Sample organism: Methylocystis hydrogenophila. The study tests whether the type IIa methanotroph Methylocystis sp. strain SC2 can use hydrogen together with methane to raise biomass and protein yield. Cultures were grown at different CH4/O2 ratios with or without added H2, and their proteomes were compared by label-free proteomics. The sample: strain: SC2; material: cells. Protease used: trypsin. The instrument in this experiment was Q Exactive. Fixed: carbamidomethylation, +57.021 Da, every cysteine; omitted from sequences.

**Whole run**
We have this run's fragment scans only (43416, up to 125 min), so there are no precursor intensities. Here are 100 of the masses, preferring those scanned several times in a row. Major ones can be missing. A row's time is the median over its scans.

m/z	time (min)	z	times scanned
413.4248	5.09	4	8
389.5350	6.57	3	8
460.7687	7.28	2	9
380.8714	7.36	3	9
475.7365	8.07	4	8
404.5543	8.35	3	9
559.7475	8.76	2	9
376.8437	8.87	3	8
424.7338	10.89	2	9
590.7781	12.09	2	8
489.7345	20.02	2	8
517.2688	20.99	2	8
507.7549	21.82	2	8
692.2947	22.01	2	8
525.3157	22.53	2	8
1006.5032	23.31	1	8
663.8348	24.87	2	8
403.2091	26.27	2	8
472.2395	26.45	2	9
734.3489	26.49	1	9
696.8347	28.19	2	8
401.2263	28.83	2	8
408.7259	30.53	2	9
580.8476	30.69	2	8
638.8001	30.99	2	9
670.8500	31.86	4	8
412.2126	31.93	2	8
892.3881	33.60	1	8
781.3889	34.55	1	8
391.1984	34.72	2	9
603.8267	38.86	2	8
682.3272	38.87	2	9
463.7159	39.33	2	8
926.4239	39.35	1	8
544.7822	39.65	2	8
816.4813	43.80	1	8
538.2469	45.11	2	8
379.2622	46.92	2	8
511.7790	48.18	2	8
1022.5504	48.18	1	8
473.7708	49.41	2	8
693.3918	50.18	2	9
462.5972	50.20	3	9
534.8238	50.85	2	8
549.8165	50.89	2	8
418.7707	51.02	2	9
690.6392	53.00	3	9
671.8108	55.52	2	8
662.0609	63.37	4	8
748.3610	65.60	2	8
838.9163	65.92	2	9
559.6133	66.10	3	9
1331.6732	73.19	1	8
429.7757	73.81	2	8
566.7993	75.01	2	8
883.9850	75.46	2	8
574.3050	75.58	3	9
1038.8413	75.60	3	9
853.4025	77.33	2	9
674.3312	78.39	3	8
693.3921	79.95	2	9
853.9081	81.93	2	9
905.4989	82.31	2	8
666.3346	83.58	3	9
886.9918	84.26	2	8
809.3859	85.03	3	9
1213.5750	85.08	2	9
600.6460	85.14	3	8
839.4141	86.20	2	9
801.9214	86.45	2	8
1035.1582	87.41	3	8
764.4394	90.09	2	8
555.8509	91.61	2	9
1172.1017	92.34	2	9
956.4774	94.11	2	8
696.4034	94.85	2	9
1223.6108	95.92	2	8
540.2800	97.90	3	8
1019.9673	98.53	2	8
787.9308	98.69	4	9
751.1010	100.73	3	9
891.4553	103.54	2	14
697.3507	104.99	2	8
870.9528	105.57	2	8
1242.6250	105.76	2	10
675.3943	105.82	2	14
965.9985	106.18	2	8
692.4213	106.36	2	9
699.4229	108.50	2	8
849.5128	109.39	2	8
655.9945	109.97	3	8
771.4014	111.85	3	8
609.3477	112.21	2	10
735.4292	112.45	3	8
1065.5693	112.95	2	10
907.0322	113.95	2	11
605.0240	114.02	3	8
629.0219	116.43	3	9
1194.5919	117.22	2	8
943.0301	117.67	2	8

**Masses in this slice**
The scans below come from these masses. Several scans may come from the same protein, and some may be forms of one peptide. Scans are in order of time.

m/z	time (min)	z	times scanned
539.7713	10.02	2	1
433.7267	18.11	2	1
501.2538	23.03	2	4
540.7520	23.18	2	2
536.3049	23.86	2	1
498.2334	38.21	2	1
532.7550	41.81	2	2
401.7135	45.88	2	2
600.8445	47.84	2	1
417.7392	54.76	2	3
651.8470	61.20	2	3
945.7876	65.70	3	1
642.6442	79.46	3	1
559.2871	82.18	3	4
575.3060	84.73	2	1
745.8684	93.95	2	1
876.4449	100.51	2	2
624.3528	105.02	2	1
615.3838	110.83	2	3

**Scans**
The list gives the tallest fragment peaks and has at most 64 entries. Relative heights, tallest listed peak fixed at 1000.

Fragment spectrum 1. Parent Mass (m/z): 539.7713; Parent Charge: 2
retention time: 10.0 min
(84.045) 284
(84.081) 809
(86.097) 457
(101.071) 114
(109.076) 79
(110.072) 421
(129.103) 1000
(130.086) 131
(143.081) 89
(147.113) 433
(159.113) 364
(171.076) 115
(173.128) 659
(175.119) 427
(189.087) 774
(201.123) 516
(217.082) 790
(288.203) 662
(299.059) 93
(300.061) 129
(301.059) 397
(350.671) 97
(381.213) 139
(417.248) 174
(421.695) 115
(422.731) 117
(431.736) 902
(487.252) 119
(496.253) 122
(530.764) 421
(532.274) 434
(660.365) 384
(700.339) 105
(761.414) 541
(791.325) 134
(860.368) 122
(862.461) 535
Interpreted peaks: y1 +R 175.119, y2 +I 288.203, y3 +E 417.248, y4 +D 532.274, y5 +K 660.365, y6 +T 761.414, y6++ 381.213, y7 +T 862.461, y7++ 431.736, y8++ +E 496.253, b2 +SE 217.082, y7-H2O++ 422.731, y8-H2O++ 487.252, a2 189.087, precursor-H2O++ 530.764, imm E-H2O 84.045, imm K-NH3 84.081, imm L/I 86.097
Leading candidate: SETTKDEIR (almost certain)

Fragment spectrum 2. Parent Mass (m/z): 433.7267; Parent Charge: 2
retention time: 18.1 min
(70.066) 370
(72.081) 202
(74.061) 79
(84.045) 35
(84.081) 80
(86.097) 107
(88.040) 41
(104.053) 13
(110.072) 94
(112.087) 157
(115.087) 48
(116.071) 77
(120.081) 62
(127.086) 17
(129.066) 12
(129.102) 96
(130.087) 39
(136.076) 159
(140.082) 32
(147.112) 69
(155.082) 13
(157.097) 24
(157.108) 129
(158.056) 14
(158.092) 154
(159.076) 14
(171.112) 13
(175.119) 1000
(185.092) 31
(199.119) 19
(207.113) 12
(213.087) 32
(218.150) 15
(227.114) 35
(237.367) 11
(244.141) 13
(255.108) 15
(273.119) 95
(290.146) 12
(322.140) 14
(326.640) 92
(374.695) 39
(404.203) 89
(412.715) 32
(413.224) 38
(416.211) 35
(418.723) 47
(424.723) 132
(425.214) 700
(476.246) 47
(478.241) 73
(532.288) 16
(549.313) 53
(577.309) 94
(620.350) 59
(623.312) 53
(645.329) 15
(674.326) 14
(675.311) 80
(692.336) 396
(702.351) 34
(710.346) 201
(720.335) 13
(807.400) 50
Interpreted peaks: y1 +R 175.119, y2 +D 290.146, y4 +SV 476.246, y5 +F 623.312, y6 +S 710.346, b2 +RS 244.141, b4 +FS 478.241, b5 +V 577.309, b6 +D 692.336, y1-H2O 157.108, y1-NH3 158.092, y2-NH3 273.119, b2-NH3 227.114, b6-H2O 674.326, b6-NH3 675.311, a5 549.313, precursor-H2O++ 424.723, precursor-NH3++ 425.214, internal SFS 322.140, imm V 72.081, imm D 88.040, imm R-NH3 112.087, imm F 120.081
Leading candidate: RSFSVDR (almost certain)

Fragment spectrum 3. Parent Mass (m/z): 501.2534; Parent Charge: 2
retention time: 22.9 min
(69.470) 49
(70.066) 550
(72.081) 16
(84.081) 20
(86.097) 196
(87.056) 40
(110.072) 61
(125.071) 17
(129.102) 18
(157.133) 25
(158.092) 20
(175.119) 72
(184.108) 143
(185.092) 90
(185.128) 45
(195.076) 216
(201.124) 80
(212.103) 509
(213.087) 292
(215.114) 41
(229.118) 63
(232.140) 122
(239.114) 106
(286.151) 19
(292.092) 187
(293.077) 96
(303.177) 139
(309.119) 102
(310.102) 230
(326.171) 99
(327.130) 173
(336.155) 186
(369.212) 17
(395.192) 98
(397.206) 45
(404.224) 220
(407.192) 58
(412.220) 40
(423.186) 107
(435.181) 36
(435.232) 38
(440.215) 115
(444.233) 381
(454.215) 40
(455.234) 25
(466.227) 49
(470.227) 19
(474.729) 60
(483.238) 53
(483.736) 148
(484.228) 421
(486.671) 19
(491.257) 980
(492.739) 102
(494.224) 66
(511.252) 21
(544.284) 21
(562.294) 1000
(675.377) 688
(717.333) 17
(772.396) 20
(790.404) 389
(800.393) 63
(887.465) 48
Interpreted peaks: y1 +R 175.119, y2 +G 232.140, y3 +A 303.177, y8 790.404, y9 +P 887.465, y9++ 444.233, b2 +NP 212.103, y1-NH3 158.092, y2-NH3 215.114, y3-NH3 286.151, y8-H2O 772.396, b2-NH3 195.076, a1 87.056, a2 184.108, precursor-NH3++ 492.739, imm P 70.066, imm L/I 86.097
Leading candidate: NPELASSAGR (more likely than not)

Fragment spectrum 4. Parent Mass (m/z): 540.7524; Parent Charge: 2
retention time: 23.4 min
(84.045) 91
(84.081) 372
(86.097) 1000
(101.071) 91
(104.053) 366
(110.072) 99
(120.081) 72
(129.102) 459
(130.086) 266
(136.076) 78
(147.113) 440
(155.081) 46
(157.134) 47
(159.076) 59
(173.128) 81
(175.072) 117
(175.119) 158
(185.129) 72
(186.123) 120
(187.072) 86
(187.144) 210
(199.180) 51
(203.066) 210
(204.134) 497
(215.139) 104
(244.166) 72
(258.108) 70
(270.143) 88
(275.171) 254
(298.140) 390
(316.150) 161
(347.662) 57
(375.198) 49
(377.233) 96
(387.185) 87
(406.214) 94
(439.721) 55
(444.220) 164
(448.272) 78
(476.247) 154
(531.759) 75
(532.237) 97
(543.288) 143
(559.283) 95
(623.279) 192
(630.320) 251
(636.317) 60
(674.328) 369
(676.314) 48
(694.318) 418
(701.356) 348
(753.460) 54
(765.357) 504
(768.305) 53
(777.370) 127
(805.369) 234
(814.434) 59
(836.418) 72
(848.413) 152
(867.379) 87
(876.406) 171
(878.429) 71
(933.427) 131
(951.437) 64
Interpreted peaks: y1 +R 175.119, y3 +AE 375.198, y4 +T 476.247, y5 +M[Oxidation] 623.279, y6 +A 694.318, y6++ 347.662, y7 +A 765.357, y8 +L 878.429, y8++ 439.721, b2 +DS 203.066, b3 +L 316.150, b4 +A 387.185, y5-CH4SO 559.283, y6-CH4SO 630.320, y6-H2O 676.314, y7-CH4SO 701.356, b3-H2O 298.140, a2 175.072, precursor-NH3++ 532.237, imm E-H2O 84.045, imm L/I 86.097, imm M 104.053
Leading candidate: DSLAAM[Oxidation]TAER (almost certain)
Probable co-eluting peptide: RATDVMMAGK (2+, m/z 540.27): y1 147.113, y2 204.134, y3 275.171, y4 406.214, b4 444.220, b5 543.288, y6 636.317, b6 674.328, b7 805.369, b8 876.406, b9 933.427

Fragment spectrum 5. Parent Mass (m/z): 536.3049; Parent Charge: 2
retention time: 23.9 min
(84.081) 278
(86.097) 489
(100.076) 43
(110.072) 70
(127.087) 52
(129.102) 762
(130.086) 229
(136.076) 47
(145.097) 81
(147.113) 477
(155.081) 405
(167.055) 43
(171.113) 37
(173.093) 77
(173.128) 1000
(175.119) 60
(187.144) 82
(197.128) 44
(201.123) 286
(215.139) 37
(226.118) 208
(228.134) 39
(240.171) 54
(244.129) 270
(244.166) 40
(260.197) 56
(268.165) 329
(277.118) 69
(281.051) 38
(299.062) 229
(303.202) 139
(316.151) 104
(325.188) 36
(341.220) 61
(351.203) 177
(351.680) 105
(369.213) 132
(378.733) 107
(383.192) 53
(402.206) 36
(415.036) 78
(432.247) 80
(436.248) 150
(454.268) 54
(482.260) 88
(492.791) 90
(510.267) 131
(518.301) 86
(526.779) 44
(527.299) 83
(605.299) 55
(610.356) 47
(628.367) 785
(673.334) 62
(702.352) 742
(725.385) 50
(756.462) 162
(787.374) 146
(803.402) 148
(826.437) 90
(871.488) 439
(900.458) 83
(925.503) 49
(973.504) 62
Interpreted peaks: y1 +K 147.113, y3 +GV 303.202, y4 +E 432.247, y6 +PV 628.367, y7 +K 756.462, y7++ 378.733, y8 +D 871.488, y8++ 436.248, y9++ +L 492.791, b2 +SL 201.123, b3 +D 316.151, b8 826.437, b9 +V 925.503, y1-H2O 129.102, y1-NH3 130.086, y6-H2O 610.356, a2 173.128, precursor-H2O++ 527.299, internal PV 197.128, internal DK 244.129, internal PVEG 383.192, internal LDKP 454.268, internal PVEGV 482.260, imm K-NH3 84.081, imm L/I 86.097
Leading candidate: SLDKPVEGVK (almost certain)
Probable co-eluting peptide: ATINYPHEK (2+, m/z 536.77): b2 173.093, y4 510.267, y5 673.334, y6 787.374, y7 900.458

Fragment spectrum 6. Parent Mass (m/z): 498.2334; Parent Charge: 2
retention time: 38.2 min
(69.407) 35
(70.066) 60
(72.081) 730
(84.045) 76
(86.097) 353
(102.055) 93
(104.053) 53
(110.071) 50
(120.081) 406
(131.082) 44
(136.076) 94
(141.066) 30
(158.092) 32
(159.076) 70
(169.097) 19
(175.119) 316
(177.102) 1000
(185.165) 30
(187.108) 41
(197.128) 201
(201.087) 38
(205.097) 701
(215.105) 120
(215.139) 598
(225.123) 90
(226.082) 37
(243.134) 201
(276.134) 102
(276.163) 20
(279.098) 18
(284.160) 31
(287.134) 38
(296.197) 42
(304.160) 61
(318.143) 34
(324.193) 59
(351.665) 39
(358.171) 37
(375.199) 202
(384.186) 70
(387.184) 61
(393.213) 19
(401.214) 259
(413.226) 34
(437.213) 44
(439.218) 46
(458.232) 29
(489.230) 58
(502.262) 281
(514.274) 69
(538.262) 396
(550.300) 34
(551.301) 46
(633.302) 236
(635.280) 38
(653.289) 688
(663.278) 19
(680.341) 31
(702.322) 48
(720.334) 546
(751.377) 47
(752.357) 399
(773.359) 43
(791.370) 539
Interpreted peaks: y1 +R 175.119, y2 +E 304.160, y3 +P 401.214, y4 +T 502.262, y5 +M 633.302, y6 +S 720.334, y7 +A 791.370, b2 +GF 205.097, b3 +A 276.134, y1-NH3 158.092, y2-NH3 287.134, y3-NH3 384.186, y6-H2O 702.322, y6-H2O++ 351.665, y7-H2O 773.359, y7-H2O++ 387.184, a2 177.102, precursor-H2O++ 489.230, internal AS-CO 131.082, internal AS-H2O 141.066, internal AS 159.076, imm P 70.066, imm E-H2O 84.045, imm E 102.055, imm M 104.053, imm F 120.081
Leading candidate: GFASMTPER (almost certain)

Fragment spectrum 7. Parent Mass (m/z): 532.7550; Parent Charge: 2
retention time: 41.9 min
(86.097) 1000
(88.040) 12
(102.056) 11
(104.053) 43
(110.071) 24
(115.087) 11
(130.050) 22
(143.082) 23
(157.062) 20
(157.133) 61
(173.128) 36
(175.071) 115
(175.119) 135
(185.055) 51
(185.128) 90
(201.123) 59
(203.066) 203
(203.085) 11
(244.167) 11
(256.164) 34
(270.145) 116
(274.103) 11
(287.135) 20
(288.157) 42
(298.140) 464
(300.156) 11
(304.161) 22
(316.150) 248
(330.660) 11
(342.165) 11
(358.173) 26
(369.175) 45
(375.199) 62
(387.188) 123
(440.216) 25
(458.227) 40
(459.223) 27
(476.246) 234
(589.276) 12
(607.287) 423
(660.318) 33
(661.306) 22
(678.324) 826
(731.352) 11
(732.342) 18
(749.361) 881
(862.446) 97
Against scan 4, this peptide measures about 15.99 Da lighter. Recurring here: scan 4's b2, b3, b4, y1, y3 and y4. Shifted by that mass: that scan's y5 to 607.287, y6 to 678.324, y7 to 749.361, y8 to 862.446.
Interpreted peaks: y1 +R 175.119, y2 +E 304.161, y3 +A 375.199, y4 +T 476.246, y5 +M 607.287, y6 +A 678.324, y7 +A 749.361, y8 +L 862.446, b2 +DS 203.066, b3 +L 316.150, b4 +A 387.188, b5 +A 458.227, y2-NH3 287.135, y3-NH3 358.173, y4-NH3 459.223, y6-H2O 660.318, y6-H2O++ 330.660, y7-H2O 731.352, y7-NH3 732.342, b2-H2O 185.055, b3-H2O 298.140, b4-H2O 369.175, b5-H2O 440.216, a1 88.040, a2 175.071, a3 288.157, internal AA-CO 115.087, internal AA 143.082, internal LA-CO 157.133, internal SL-CO 173.128, internal LA 185.128, internal SL 201.123, internal AM 203.085, internal LAA 256.164, imm L/I 86.097, imm E 102.056, imm M 104.053
Leading candidate: DSLAAMTAER (almost certain)

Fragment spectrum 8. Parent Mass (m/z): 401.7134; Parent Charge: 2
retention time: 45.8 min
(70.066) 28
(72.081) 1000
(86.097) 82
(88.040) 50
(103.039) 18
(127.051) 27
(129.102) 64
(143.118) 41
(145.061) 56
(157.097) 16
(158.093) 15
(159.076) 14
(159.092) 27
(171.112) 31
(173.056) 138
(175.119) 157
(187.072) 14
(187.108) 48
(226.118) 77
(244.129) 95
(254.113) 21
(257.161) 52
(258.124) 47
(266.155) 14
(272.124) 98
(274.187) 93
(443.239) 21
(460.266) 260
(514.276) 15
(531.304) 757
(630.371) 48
Interpreted peaks: y1 +R 175.119, y2 +V 274.187, y3 +W 460.266, y4 +A 531.304, y4++ 266.155, y5 +V 630.371, b2 +DG 173.056, b3 +V 272.124, y1-NH3 158.093, y2-NH3 257.161, y3-NH3 443.239, y4-NH3 514.276, b3-H2O 254.113, a1 88.040, a2 145.061, a3 244.129, internal GV-CO 129.102, internal VA-CO 143.118, internal GV 157.097, internal VA 171.112, internal AW 258.124, imm V 72.081, imm W 159.092
Leading candidate: DGVAWVR (almost certain)

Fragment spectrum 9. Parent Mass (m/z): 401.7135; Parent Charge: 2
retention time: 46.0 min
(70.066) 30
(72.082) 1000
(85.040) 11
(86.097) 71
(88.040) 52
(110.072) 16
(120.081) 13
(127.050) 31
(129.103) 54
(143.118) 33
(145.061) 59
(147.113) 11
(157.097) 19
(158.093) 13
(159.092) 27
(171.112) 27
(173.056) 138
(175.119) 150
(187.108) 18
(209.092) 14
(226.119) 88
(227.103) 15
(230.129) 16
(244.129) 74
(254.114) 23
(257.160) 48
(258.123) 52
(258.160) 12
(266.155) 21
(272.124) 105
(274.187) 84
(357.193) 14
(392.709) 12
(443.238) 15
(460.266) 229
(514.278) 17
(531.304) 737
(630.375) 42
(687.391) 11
Same precursor as scan 8 and at about the same time. The peaks in common include that scan's b2, b3, y1, y2, y3, y4, y4++ and y5.
Interpreted peaks: y1 +R 175.119, y2 +V 274.187, y3 +W 460.266, y4 +A 531.304, y4++ 266.155, y5 +V 630.375, y6 +G 687.391, b2 +DG 173.056, b3 +V 272.124, y1-NH3 158.093, y2-NH3 257.160, y3-NH3 443.238, y4-NH3 514.278, b3-H2O 254.114, a1 88.040, a2 145.061, a3 244.129, precursor-H2O++ 392.709, internal GV-CO 129.103, internal VA-CO 143.118, internal GV 157.097, internal VA 171.112, internal AW-CO 230.129, internal AW 258.123, internal VAW 357.193, imm V 72.082, imm W 159.092
Leading candidate: DGVAWVR (almost certain)

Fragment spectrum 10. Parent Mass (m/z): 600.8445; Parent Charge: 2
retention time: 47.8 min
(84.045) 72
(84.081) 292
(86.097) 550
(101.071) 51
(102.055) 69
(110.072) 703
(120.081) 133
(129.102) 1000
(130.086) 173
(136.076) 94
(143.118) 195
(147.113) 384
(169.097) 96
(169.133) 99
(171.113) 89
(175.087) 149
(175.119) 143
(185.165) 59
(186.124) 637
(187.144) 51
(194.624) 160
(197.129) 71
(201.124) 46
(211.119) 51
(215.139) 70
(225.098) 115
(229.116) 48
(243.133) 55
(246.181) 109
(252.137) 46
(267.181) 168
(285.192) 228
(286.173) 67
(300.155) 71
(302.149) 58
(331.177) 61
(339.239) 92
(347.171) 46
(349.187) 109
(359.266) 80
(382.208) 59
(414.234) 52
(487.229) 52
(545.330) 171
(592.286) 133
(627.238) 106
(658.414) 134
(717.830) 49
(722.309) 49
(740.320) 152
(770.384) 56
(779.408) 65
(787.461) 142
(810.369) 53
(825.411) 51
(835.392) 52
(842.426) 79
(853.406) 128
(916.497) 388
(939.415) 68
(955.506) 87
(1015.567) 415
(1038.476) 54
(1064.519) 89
Interpreted peaks: y1 +K 147.113, y2 +V 246.181, y3 +L 359.266, y5 +GE 545.330, y6 +I 658.414, y7 +E 787.461, y8 +E 916.497, y9 +V 1015.567, b2 +GK 186.124, b3 +V 285.192, b4 +E 414.234, b8 842.426, b9 +L 955.506, y1-H2O 129.102, y1-NH3 130.086, b2-NH3 169.097, b3-H2O 267.181, internal IG-CO 143.118, internal IG 171.113, internal VE-CO 201.124, internal EI-CO 215.139, internal VE 229.116, internal EI 243.133, internal EIG 300.155, imm E-H2O 84.045, imm K-NH3 84.081, imm L/I 86.097, imm E 102.055
Leading candidate: GKVEEIGELVK (almost certain)

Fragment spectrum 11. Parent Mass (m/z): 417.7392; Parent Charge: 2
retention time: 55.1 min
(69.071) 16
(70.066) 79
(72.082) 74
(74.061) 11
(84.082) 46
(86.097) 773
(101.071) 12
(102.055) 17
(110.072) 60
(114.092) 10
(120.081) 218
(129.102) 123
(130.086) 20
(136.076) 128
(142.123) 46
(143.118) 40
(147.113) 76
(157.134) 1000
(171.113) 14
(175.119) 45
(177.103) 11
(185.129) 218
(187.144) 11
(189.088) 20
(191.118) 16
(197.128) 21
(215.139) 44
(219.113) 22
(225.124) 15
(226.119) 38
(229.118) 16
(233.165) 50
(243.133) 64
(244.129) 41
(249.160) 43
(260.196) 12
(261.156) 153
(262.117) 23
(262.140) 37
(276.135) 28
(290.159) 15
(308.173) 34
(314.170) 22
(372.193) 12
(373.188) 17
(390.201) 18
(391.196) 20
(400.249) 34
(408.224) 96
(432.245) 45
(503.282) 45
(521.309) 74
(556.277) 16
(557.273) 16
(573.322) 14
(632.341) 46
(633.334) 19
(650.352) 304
Interpreted peaks: y1 +K 147.113, y2 +N 261.156, y3 +F 408.224, y4 +L 521.309, y5 +E 650.352, b2 +AI 185.129, b3 +E 314.170, y1-H2O 129.102, y1-NH3 130.086, y2-NH3 244.129, y3-NH3 391.196, y5-H2O 632.341, a2 157.134, internal IE-CO 215.139, internal IE-H2O 225.124, internal IE 243.133, internal FN 262.117, internal ELF-H2O 372.193, internal ELF 390.201, imm K-NH3 84.082, imm L/I 86.097, imm E 102.055, imm F 120.081
Leading candidate: AIELFNK (almost certain)

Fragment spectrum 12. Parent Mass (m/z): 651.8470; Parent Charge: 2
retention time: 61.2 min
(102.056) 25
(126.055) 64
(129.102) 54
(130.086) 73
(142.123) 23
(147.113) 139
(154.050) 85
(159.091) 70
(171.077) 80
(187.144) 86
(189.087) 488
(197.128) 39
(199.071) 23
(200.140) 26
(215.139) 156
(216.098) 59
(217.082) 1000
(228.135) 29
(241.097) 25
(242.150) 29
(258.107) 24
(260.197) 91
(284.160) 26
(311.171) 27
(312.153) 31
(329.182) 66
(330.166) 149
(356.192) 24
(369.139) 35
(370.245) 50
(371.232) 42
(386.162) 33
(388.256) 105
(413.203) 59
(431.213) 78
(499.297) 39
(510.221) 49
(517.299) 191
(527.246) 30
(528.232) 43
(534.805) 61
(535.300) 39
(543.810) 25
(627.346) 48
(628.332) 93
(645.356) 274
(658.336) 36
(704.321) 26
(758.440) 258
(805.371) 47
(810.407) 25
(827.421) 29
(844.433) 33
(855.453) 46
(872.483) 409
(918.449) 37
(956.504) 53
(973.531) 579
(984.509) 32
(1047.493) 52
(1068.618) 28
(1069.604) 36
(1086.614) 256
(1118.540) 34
Interpreted peaks: y1 +K 147.113, y2 +L 260.197, y3 +Q 388.256, y4 +E 517.299, y5 +Q 645.356, y6 +L 758.440, y7 +N 872.483, y8 +T 973.531, y9 +L 1086.614, y9++ 543.810, b2 +SE 217.082, b3 +L 330.166, b4 +T 431.213, b6 +NL 658.336, y1-H2O 129.102, y1-NH3 130.086, y3-H2O 370.245, y3-NH3 371.232, y5-H2O 627.346, y5-NH3 628.332, y7-NH3 855.453, y8-NH3 956.504, y9-H2O++ 534.805, y9-NH3++ 535.300, b2-H2O 199.071, b3-H2O 312.153, b4-H2O 413.203, b5-H2O 527.246, b5-NH3 528.232, a2 189.087, internal LT-CO 187.144, internal LT-H2O 197.128, internal NL-CO 200.140, internal LT 215.139, internal TN 216.098, internal NL 228.135, internal LQ 242.150, internal QE 258.107, internal LTN-H2O 311.171, internal LTN 329.182, internal NLQ 356.192, imm E 102.056
Leading candidate: SELTNLQEQLK (almost certain)

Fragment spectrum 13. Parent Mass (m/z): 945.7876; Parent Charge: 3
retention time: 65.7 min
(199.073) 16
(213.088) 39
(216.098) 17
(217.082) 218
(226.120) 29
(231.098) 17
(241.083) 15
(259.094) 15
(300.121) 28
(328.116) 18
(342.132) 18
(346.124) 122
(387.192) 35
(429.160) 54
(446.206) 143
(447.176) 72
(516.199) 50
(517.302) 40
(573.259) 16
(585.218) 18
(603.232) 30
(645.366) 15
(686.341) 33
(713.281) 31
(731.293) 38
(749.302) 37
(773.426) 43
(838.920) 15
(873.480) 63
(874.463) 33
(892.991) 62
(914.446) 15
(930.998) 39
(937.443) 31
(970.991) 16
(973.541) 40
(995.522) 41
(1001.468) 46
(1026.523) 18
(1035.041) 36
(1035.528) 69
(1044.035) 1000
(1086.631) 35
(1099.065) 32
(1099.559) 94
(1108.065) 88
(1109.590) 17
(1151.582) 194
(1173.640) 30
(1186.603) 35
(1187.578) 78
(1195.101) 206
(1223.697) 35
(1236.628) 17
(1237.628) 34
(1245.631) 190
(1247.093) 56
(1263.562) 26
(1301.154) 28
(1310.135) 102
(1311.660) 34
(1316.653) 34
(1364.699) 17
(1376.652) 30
Compared with scan 12, this peptide measures about 1532.66 Da heavier. Shared peaks include scan 12's b2, y4, y5, y8 and y9. Shifted by that mass, divided by the ion's charge: that scan's y9++ to 1310.135 (y23++ here).
Interpreted peaks: y4 517.302, y5 +Q 645.366, y8 +TNL 973.541, y9 +L 1086.631, y13++ 773.426, y15++ +TV 873.480, y16++ +D 930.998, y17++ +E 995.522, y18++ +P 1044.035, y19++ +Q 1108.065, y20++ +S 1151.582, y21++ +S 1195.101, y22++ +T 1245.631, y23++ +E 1310.135, b2 +SE 217.082, b3 +E 346.124, b4 +T 447.176, b7 +SSQ 749.302, y18-H2O++ 1035.041, y18-NH3++ 1035.528, y19-H2O++ 1099.065, y19-NH3++ 1099.559, y21-NH3++ 1186.603, y22-H2O++ 1236.628, y23-H2O++ 1301.154, b2-H2O 199.073, b3-H2O 328.116, b4-H2O 429.160, b5-H2O 516.199, b6-H2O 603.232, b7-H2O 731.293, internal ET-H2O 213.088, internal SQ 216.098, internal QP 226.120, internal ET 231.098, internal EE-H2O 241.083, internal EE 259.094, internal PED 342.132
Leading candidate: SEETSSQPEDTVSRSELTNLQEQLK (almost certain)

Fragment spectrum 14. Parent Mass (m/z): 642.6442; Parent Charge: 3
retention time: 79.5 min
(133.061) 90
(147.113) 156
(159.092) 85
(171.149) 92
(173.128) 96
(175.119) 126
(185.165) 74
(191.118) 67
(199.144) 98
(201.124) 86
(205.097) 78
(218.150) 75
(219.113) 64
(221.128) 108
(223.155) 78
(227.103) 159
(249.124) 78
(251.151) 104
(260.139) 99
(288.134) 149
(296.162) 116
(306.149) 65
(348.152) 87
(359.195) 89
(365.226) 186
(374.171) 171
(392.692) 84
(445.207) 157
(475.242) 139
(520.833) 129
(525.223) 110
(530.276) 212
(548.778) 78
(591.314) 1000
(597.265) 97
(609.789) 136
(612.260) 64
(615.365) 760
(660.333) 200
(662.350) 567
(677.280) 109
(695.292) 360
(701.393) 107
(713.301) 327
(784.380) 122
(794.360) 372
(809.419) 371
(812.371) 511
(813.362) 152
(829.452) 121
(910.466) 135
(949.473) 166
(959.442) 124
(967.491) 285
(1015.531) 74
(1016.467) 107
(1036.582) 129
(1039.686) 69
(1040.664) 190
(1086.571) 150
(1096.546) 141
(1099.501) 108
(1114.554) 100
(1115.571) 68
Interpreted peaks: y1 +K 147.113, y2 +A 218.150, y5 +PEF 591.314, y5++ 296.162, y6 +A 662.350, y7 +F 809.419, y8 +T 910.466, y9 +G 967.491, y10 +F 1114.554, b5 525.223, b6 +S 612.260, b7 +T 713.301, b8 +V 812.371, b9 +F 959.442, b10 +G 1016.467, y2-NH3 201.124, y9-H2O 949.473, y9-H2O++ 475.242, y10-H2O 1096.546, y10-H2O++ 548.778, b7-H2O 695.292, b7-H2O++ 348.152, b8-H2O 794.360, b11-H2O 1099.501, a8 784.380, internal FA-CO 191.118, internal FG 205.097, internal FA 219.113, internal TF-CO 221.128, internal PE 227.103, internal TF 249.124, internal PEF 374.171, internal FAPE 445.207
Leading candidate: AGVHCSTVFGTFAPEFAK (almost certain)

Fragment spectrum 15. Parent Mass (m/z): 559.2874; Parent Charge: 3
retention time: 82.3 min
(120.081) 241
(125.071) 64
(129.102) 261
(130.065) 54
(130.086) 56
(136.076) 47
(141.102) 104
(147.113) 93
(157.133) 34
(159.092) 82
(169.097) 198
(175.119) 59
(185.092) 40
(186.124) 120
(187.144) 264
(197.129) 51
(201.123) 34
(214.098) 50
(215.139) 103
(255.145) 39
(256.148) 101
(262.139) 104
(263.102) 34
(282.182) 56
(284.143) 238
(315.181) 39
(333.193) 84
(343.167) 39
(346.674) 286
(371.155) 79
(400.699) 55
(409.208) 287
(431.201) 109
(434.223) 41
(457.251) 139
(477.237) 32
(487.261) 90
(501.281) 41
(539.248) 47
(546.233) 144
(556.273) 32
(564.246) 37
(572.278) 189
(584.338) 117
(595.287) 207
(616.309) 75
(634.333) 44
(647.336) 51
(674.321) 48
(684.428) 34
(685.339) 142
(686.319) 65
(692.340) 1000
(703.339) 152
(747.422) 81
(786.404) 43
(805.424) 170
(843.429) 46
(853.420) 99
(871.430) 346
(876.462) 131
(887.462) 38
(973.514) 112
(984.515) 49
Interpreted peaks: y1 +K 147.113, y2 +D 262.139, y3 +F 409.208, y4 +W 595.287, y5 +P 692.340, y5++ 346.674, y6 +L 805.424, y7 +A 876.462, y8 +P 973.514, y8++ 487.261, b2 +GK 186.124, b3 +F 333.193, b5 +PA 501.281, b6 +D 616.309, b7 +S 703.339, b8++ +P 400.699, b9 +A 871.430, b10 +L 984.515, b12++ +PW 634.333, y1-H2O 129.102, y1-NH3 130.086, b2-NH3 169.097, b3-H2O 315.181, b7-NH3 686.319, b7-H2O++ 343.167, b9-H2O 853.420, internal SP 185.092, internal FD 263.102, internal PAL 282.182, internal PADS 371.155, internal PADSPA 539.248, internal PWFD 546.233, imm F 120.081, imm W 159.092
Leading candidate: GKFPADSPALPWFDK (almost certain)

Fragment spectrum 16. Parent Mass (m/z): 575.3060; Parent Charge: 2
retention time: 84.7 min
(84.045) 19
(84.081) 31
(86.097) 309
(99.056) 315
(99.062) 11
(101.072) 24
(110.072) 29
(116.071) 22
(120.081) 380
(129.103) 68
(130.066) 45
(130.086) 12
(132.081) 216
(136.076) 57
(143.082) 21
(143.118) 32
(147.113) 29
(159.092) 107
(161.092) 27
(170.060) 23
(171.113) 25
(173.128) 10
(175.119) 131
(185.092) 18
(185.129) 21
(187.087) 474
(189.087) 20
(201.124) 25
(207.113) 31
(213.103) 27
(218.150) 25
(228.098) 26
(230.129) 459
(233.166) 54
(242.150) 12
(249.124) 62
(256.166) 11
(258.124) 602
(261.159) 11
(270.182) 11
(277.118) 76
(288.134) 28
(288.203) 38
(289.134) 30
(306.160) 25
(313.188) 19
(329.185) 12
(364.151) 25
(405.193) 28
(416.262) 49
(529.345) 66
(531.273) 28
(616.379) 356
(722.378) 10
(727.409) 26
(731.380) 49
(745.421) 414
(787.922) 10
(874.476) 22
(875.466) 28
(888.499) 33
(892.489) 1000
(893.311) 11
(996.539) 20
Interpreted peaks: y1 +R 175.119, y2 +L 288.203, y3 +Q 416.262, y4 +L 529.345, y5 +S 616.379, y6 +E 745.421, y7 +F 892.489, b2 +AW 258.124, b3 +F 405.193, y6-H2O 727.409, y7-H2O 874.476, y7-NH3 875.466, y8-NH3++ 531.273, a2 230.129, internal SL-CO 173.128, internal SL 201.124, internal LQ 242.150, internal FE-CO 249.124, internal FE 277.118, internal FES 364.151, imm E-H2O 84.045, imm L/I 86.097, imm Q 101.072, imm F 120.081, imm W 159.092
Leading candidate: AWFESLQLR (almost certain)

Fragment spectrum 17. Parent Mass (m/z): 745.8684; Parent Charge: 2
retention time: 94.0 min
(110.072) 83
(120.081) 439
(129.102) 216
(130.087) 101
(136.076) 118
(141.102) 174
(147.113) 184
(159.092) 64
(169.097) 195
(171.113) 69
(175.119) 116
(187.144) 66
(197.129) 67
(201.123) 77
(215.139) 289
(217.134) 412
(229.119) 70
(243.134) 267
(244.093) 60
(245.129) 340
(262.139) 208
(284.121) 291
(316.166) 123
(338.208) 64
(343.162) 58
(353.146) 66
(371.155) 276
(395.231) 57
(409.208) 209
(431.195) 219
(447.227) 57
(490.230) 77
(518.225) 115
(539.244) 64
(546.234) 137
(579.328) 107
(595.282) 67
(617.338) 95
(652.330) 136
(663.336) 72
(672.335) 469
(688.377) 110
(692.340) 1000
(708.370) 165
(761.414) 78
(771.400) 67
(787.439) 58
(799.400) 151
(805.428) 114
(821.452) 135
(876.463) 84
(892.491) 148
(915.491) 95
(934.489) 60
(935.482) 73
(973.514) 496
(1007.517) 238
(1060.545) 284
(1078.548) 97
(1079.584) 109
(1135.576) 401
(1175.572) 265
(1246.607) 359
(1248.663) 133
Relative to scan 15, the neutral mass is about 185.12 Da lighter. The peaks in common include scan 15's y1, y2, y3, y4, y5, y6, y7 and y8. Moved by the same mass: scan 15's b5 to 316.166 (b3 here), b6 to 431.195 (b4 here), b7 to 518.225 (b5 here), b10 to 799.400 (b8 here).
Interpreted peaks: y1 +K 147.113, y2 +D 262.139, y3 +F 409.208, y4 +W 595.282, y5 +P 692.340, y6 +L 805.428, y7 +A 876.463, y8 +P 973.514, y9 +S 1060.545, y10 +D 1175.572, y11 +A 1246.607, y12++ +P 672.335, b2 +FP 245.129, b3 +A 316.166, b4 +D 431.195, b5 +S 518.225, b8 +PAL 799.400, y1-H2O 129.102, y1-NH3 130.087, y12-H2O++ 663.336, a2 217.134, a5 490.230, a8 771.400, internal PA-CO 141.102, internal PA 169.097, internal PADS 371.155, internal PADSPA 539.244, internal PWFD 546.234, imm F 120.081, imm W 159.092
Leading candidate: FPADSPALPWFDK (almost certain)

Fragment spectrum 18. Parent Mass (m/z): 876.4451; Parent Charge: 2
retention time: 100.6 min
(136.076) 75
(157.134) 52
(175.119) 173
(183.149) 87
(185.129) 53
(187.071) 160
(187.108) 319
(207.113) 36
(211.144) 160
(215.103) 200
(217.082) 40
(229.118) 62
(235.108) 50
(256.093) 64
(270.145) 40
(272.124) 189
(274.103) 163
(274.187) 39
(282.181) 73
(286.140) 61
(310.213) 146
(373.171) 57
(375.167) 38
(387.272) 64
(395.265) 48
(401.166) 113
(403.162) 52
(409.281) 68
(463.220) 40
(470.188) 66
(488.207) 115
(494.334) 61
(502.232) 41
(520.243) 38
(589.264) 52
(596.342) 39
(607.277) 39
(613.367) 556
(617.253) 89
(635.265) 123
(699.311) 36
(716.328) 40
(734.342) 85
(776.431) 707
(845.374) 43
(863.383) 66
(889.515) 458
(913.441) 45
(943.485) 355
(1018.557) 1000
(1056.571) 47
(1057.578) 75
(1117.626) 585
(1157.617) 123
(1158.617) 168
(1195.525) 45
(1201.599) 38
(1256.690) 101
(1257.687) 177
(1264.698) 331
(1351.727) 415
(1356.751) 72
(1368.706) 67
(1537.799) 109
Interpreted peaks: -
Leading candidate: unknown

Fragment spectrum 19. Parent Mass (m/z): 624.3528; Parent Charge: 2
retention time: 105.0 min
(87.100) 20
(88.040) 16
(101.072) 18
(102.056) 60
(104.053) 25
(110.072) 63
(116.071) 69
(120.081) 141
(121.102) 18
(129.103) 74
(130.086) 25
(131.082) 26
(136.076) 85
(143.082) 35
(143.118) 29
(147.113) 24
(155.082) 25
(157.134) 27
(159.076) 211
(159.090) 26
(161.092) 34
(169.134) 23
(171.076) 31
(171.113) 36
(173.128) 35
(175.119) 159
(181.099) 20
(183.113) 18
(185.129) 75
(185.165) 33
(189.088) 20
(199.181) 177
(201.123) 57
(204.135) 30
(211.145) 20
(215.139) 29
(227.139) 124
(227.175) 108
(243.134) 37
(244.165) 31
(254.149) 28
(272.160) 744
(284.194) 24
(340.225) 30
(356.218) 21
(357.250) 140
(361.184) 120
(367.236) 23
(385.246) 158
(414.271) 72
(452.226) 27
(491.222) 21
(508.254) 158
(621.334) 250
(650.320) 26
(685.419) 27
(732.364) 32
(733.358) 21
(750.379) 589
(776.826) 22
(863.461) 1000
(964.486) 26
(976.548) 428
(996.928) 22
Interpreted peaks: y1 +R 175.119, y3 +GE 361.184, y4 +F 508.254, y5 +I 621.334, y6 +E 750.379, y7 +L 863.461, y8 +I 976.548, b2 +TG 159.076, b3 +L 272.160, b4 +I 385.246, y4-NH3 491.222, y6-H2O 732.364, y6-NH3 733.358, b3-H2O 254.149, b4-H2O 367.236, a2 131.082, a3 244.165, a4 357.250, internal GL-CO 143.118, internal GL 171.113, internal LI-CO 199.181, internal LE-CO 215.139, internal LI 227.175, internal LE 243.134, internal ILE 356.218, imm E 102.056, imm F 120.081
Leading candidate: TGLILEIFGER (almost certain)

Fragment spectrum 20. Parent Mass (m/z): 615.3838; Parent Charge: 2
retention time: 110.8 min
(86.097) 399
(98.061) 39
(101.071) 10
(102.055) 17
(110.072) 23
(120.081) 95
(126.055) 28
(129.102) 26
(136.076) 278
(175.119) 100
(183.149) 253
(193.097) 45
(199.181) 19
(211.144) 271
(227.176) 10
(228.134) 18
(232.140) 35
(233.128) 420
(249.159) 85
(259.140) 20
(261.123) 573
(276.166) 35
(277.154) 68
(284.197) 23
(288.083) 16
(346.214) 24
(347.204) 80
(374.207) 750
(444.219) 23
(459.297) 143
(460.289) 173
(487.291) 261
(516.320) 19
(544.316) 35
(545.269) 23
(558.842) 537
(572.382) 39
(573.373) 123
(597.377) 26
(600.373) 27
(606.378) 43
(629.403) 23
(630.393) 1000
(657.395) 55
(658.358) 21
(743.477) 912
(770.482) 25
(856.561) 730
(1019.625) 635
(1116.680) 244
Interpreted peaks: y1 +R 175.119, y2 +T 276.166, y3 +A 347.204, y4 +I 460.289, y5 +L 573.373, y6 +G 630.393, y7 +L 743.477, y8 +L 856.561, y9 +Y 1019.625, y10 +P 1116.680, y10++ 558.842, b2 +IP 211.144, b3 +Y 374.207, b4 +L 487.291, b5 +L 600.373, b6 +G 657.395, b7 +L 770.482, y2-NH3 259.140, a2 183.149, a3 346.214, a4 459.297, a5 572.382, a6 629.403, precursor-H2O++ 606.378, internal LL-CO 199.181, internal LL 227.176, internal PY-CO 233.128, internal YL-CO 249.159, internal PY 261.123, internal YL 277.154, internal LLG 284.197, internal PYLLG 544.316, imm L/I 86.097, imm Y 136.076
Leading candidate: IPYLLGLIATR (almost certain)

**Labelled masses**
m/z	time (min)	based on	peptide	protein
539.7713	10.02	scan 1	SETTKDEIR	Cytochrome bd-I ubiquinol oxidase subunit CydA (A0A3G8M7P5)
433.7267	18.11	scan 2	RSFSVDR	General stress protein (A0ABX6EGY5)
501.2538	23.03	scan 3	NPELASSAGR (uncertain)	General stress protein (A0ABX6EGY5), if the peptide is right
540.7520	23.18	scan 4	DSLAAM[Oxidation]TAER	Uncharacterized protein (A0A3G8M6B5)
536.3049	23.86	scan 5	SLDKPVEGVK	Cytochrome bd-I ubiquinol oxidase subunit CydA (A0A3G8M7P5)
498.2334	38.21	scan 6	GFASMTPER	General stress protein (A0ABX6EGY5)
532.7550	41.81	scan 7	DSLAAMTAER	Uncharacterized protein (A0A3G8M6B5)
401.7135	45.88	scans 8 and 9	DGVAWVR	Uncharacterized protein (A0A3G8M6B5)
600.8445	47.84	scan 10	GKVEEIGELVK	hflX
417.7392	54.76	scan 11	AIELFNK	Uncharacterized protein (A0A3G8M6B5)
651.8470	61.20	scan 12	SELTNLQEQLK	Uncharacterized protein (A0A3G8M6B5)
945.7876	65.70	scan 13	SEETSSQPEDTVSRSELTNLQEQLK	Uncharacterized protein (A0A3G8M6B5)
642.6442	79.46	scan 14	AGVHCSTVFGTFAPEFAK	hemF
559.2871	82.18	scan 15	GKFPADSPALPWFDK	Uncharacterized protein (A0A3G8M6B5)
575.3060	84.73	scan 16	AWFESLQLR	a variant or close relative of hemF
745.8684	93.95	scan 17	FPADSPALPWFDK	Uncharacterized protein (A0A3G8M6B5)
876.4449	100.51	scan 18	unknown	-
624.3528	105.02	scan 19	TGLILEIFGER	hflX
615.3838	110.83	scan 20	IPYLLGLIATR	Cytochrome bd-I ubiquinol oxidase subunit CydA (A0A3G8M7P5)

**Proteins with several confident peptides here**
- Scans 1, 5 and 20: 3 peptides of Cytochrome bd-I ubiquinol oxidase subunit CydA (EHO51_14210, A0A3G8M7P5, Methylocystis rosea). These scans cover residues 281-310 of its 523 residues.
- Scans 2 and 6: 2 peptides of General stress protein (F7D13_07300, A0ABX6EGY5, Methylocystis rosea). These scans cover residues 13-21 and 63-69 of its 97 residues. Scan 3 may belong here too.
- Scans 4, 7, 8, 9, 11, 12, 13, 15 and 17: 7 peptides of Uncharacterized protein (EHO51_10470, A0A3G8M6B5, Methylocystis rosea). These scans cover residues 2-26, 58-67, 131-152 and 179-185 of its 197 residues.
- Scans 10 and 19: 2 peptides of GTPase HflX (hflX, A0A3G8M3C3, Methylocystis rosea). These scans cover residues 76-86 and 119-129 of its 454 residues.
- Scans 14 and 16: 2 peptides of Oxygen-dependent coproporphyrinogen-III oxidase (hemF, A0A3G8M3K7, Methylocystis rosea) or of its close relatives.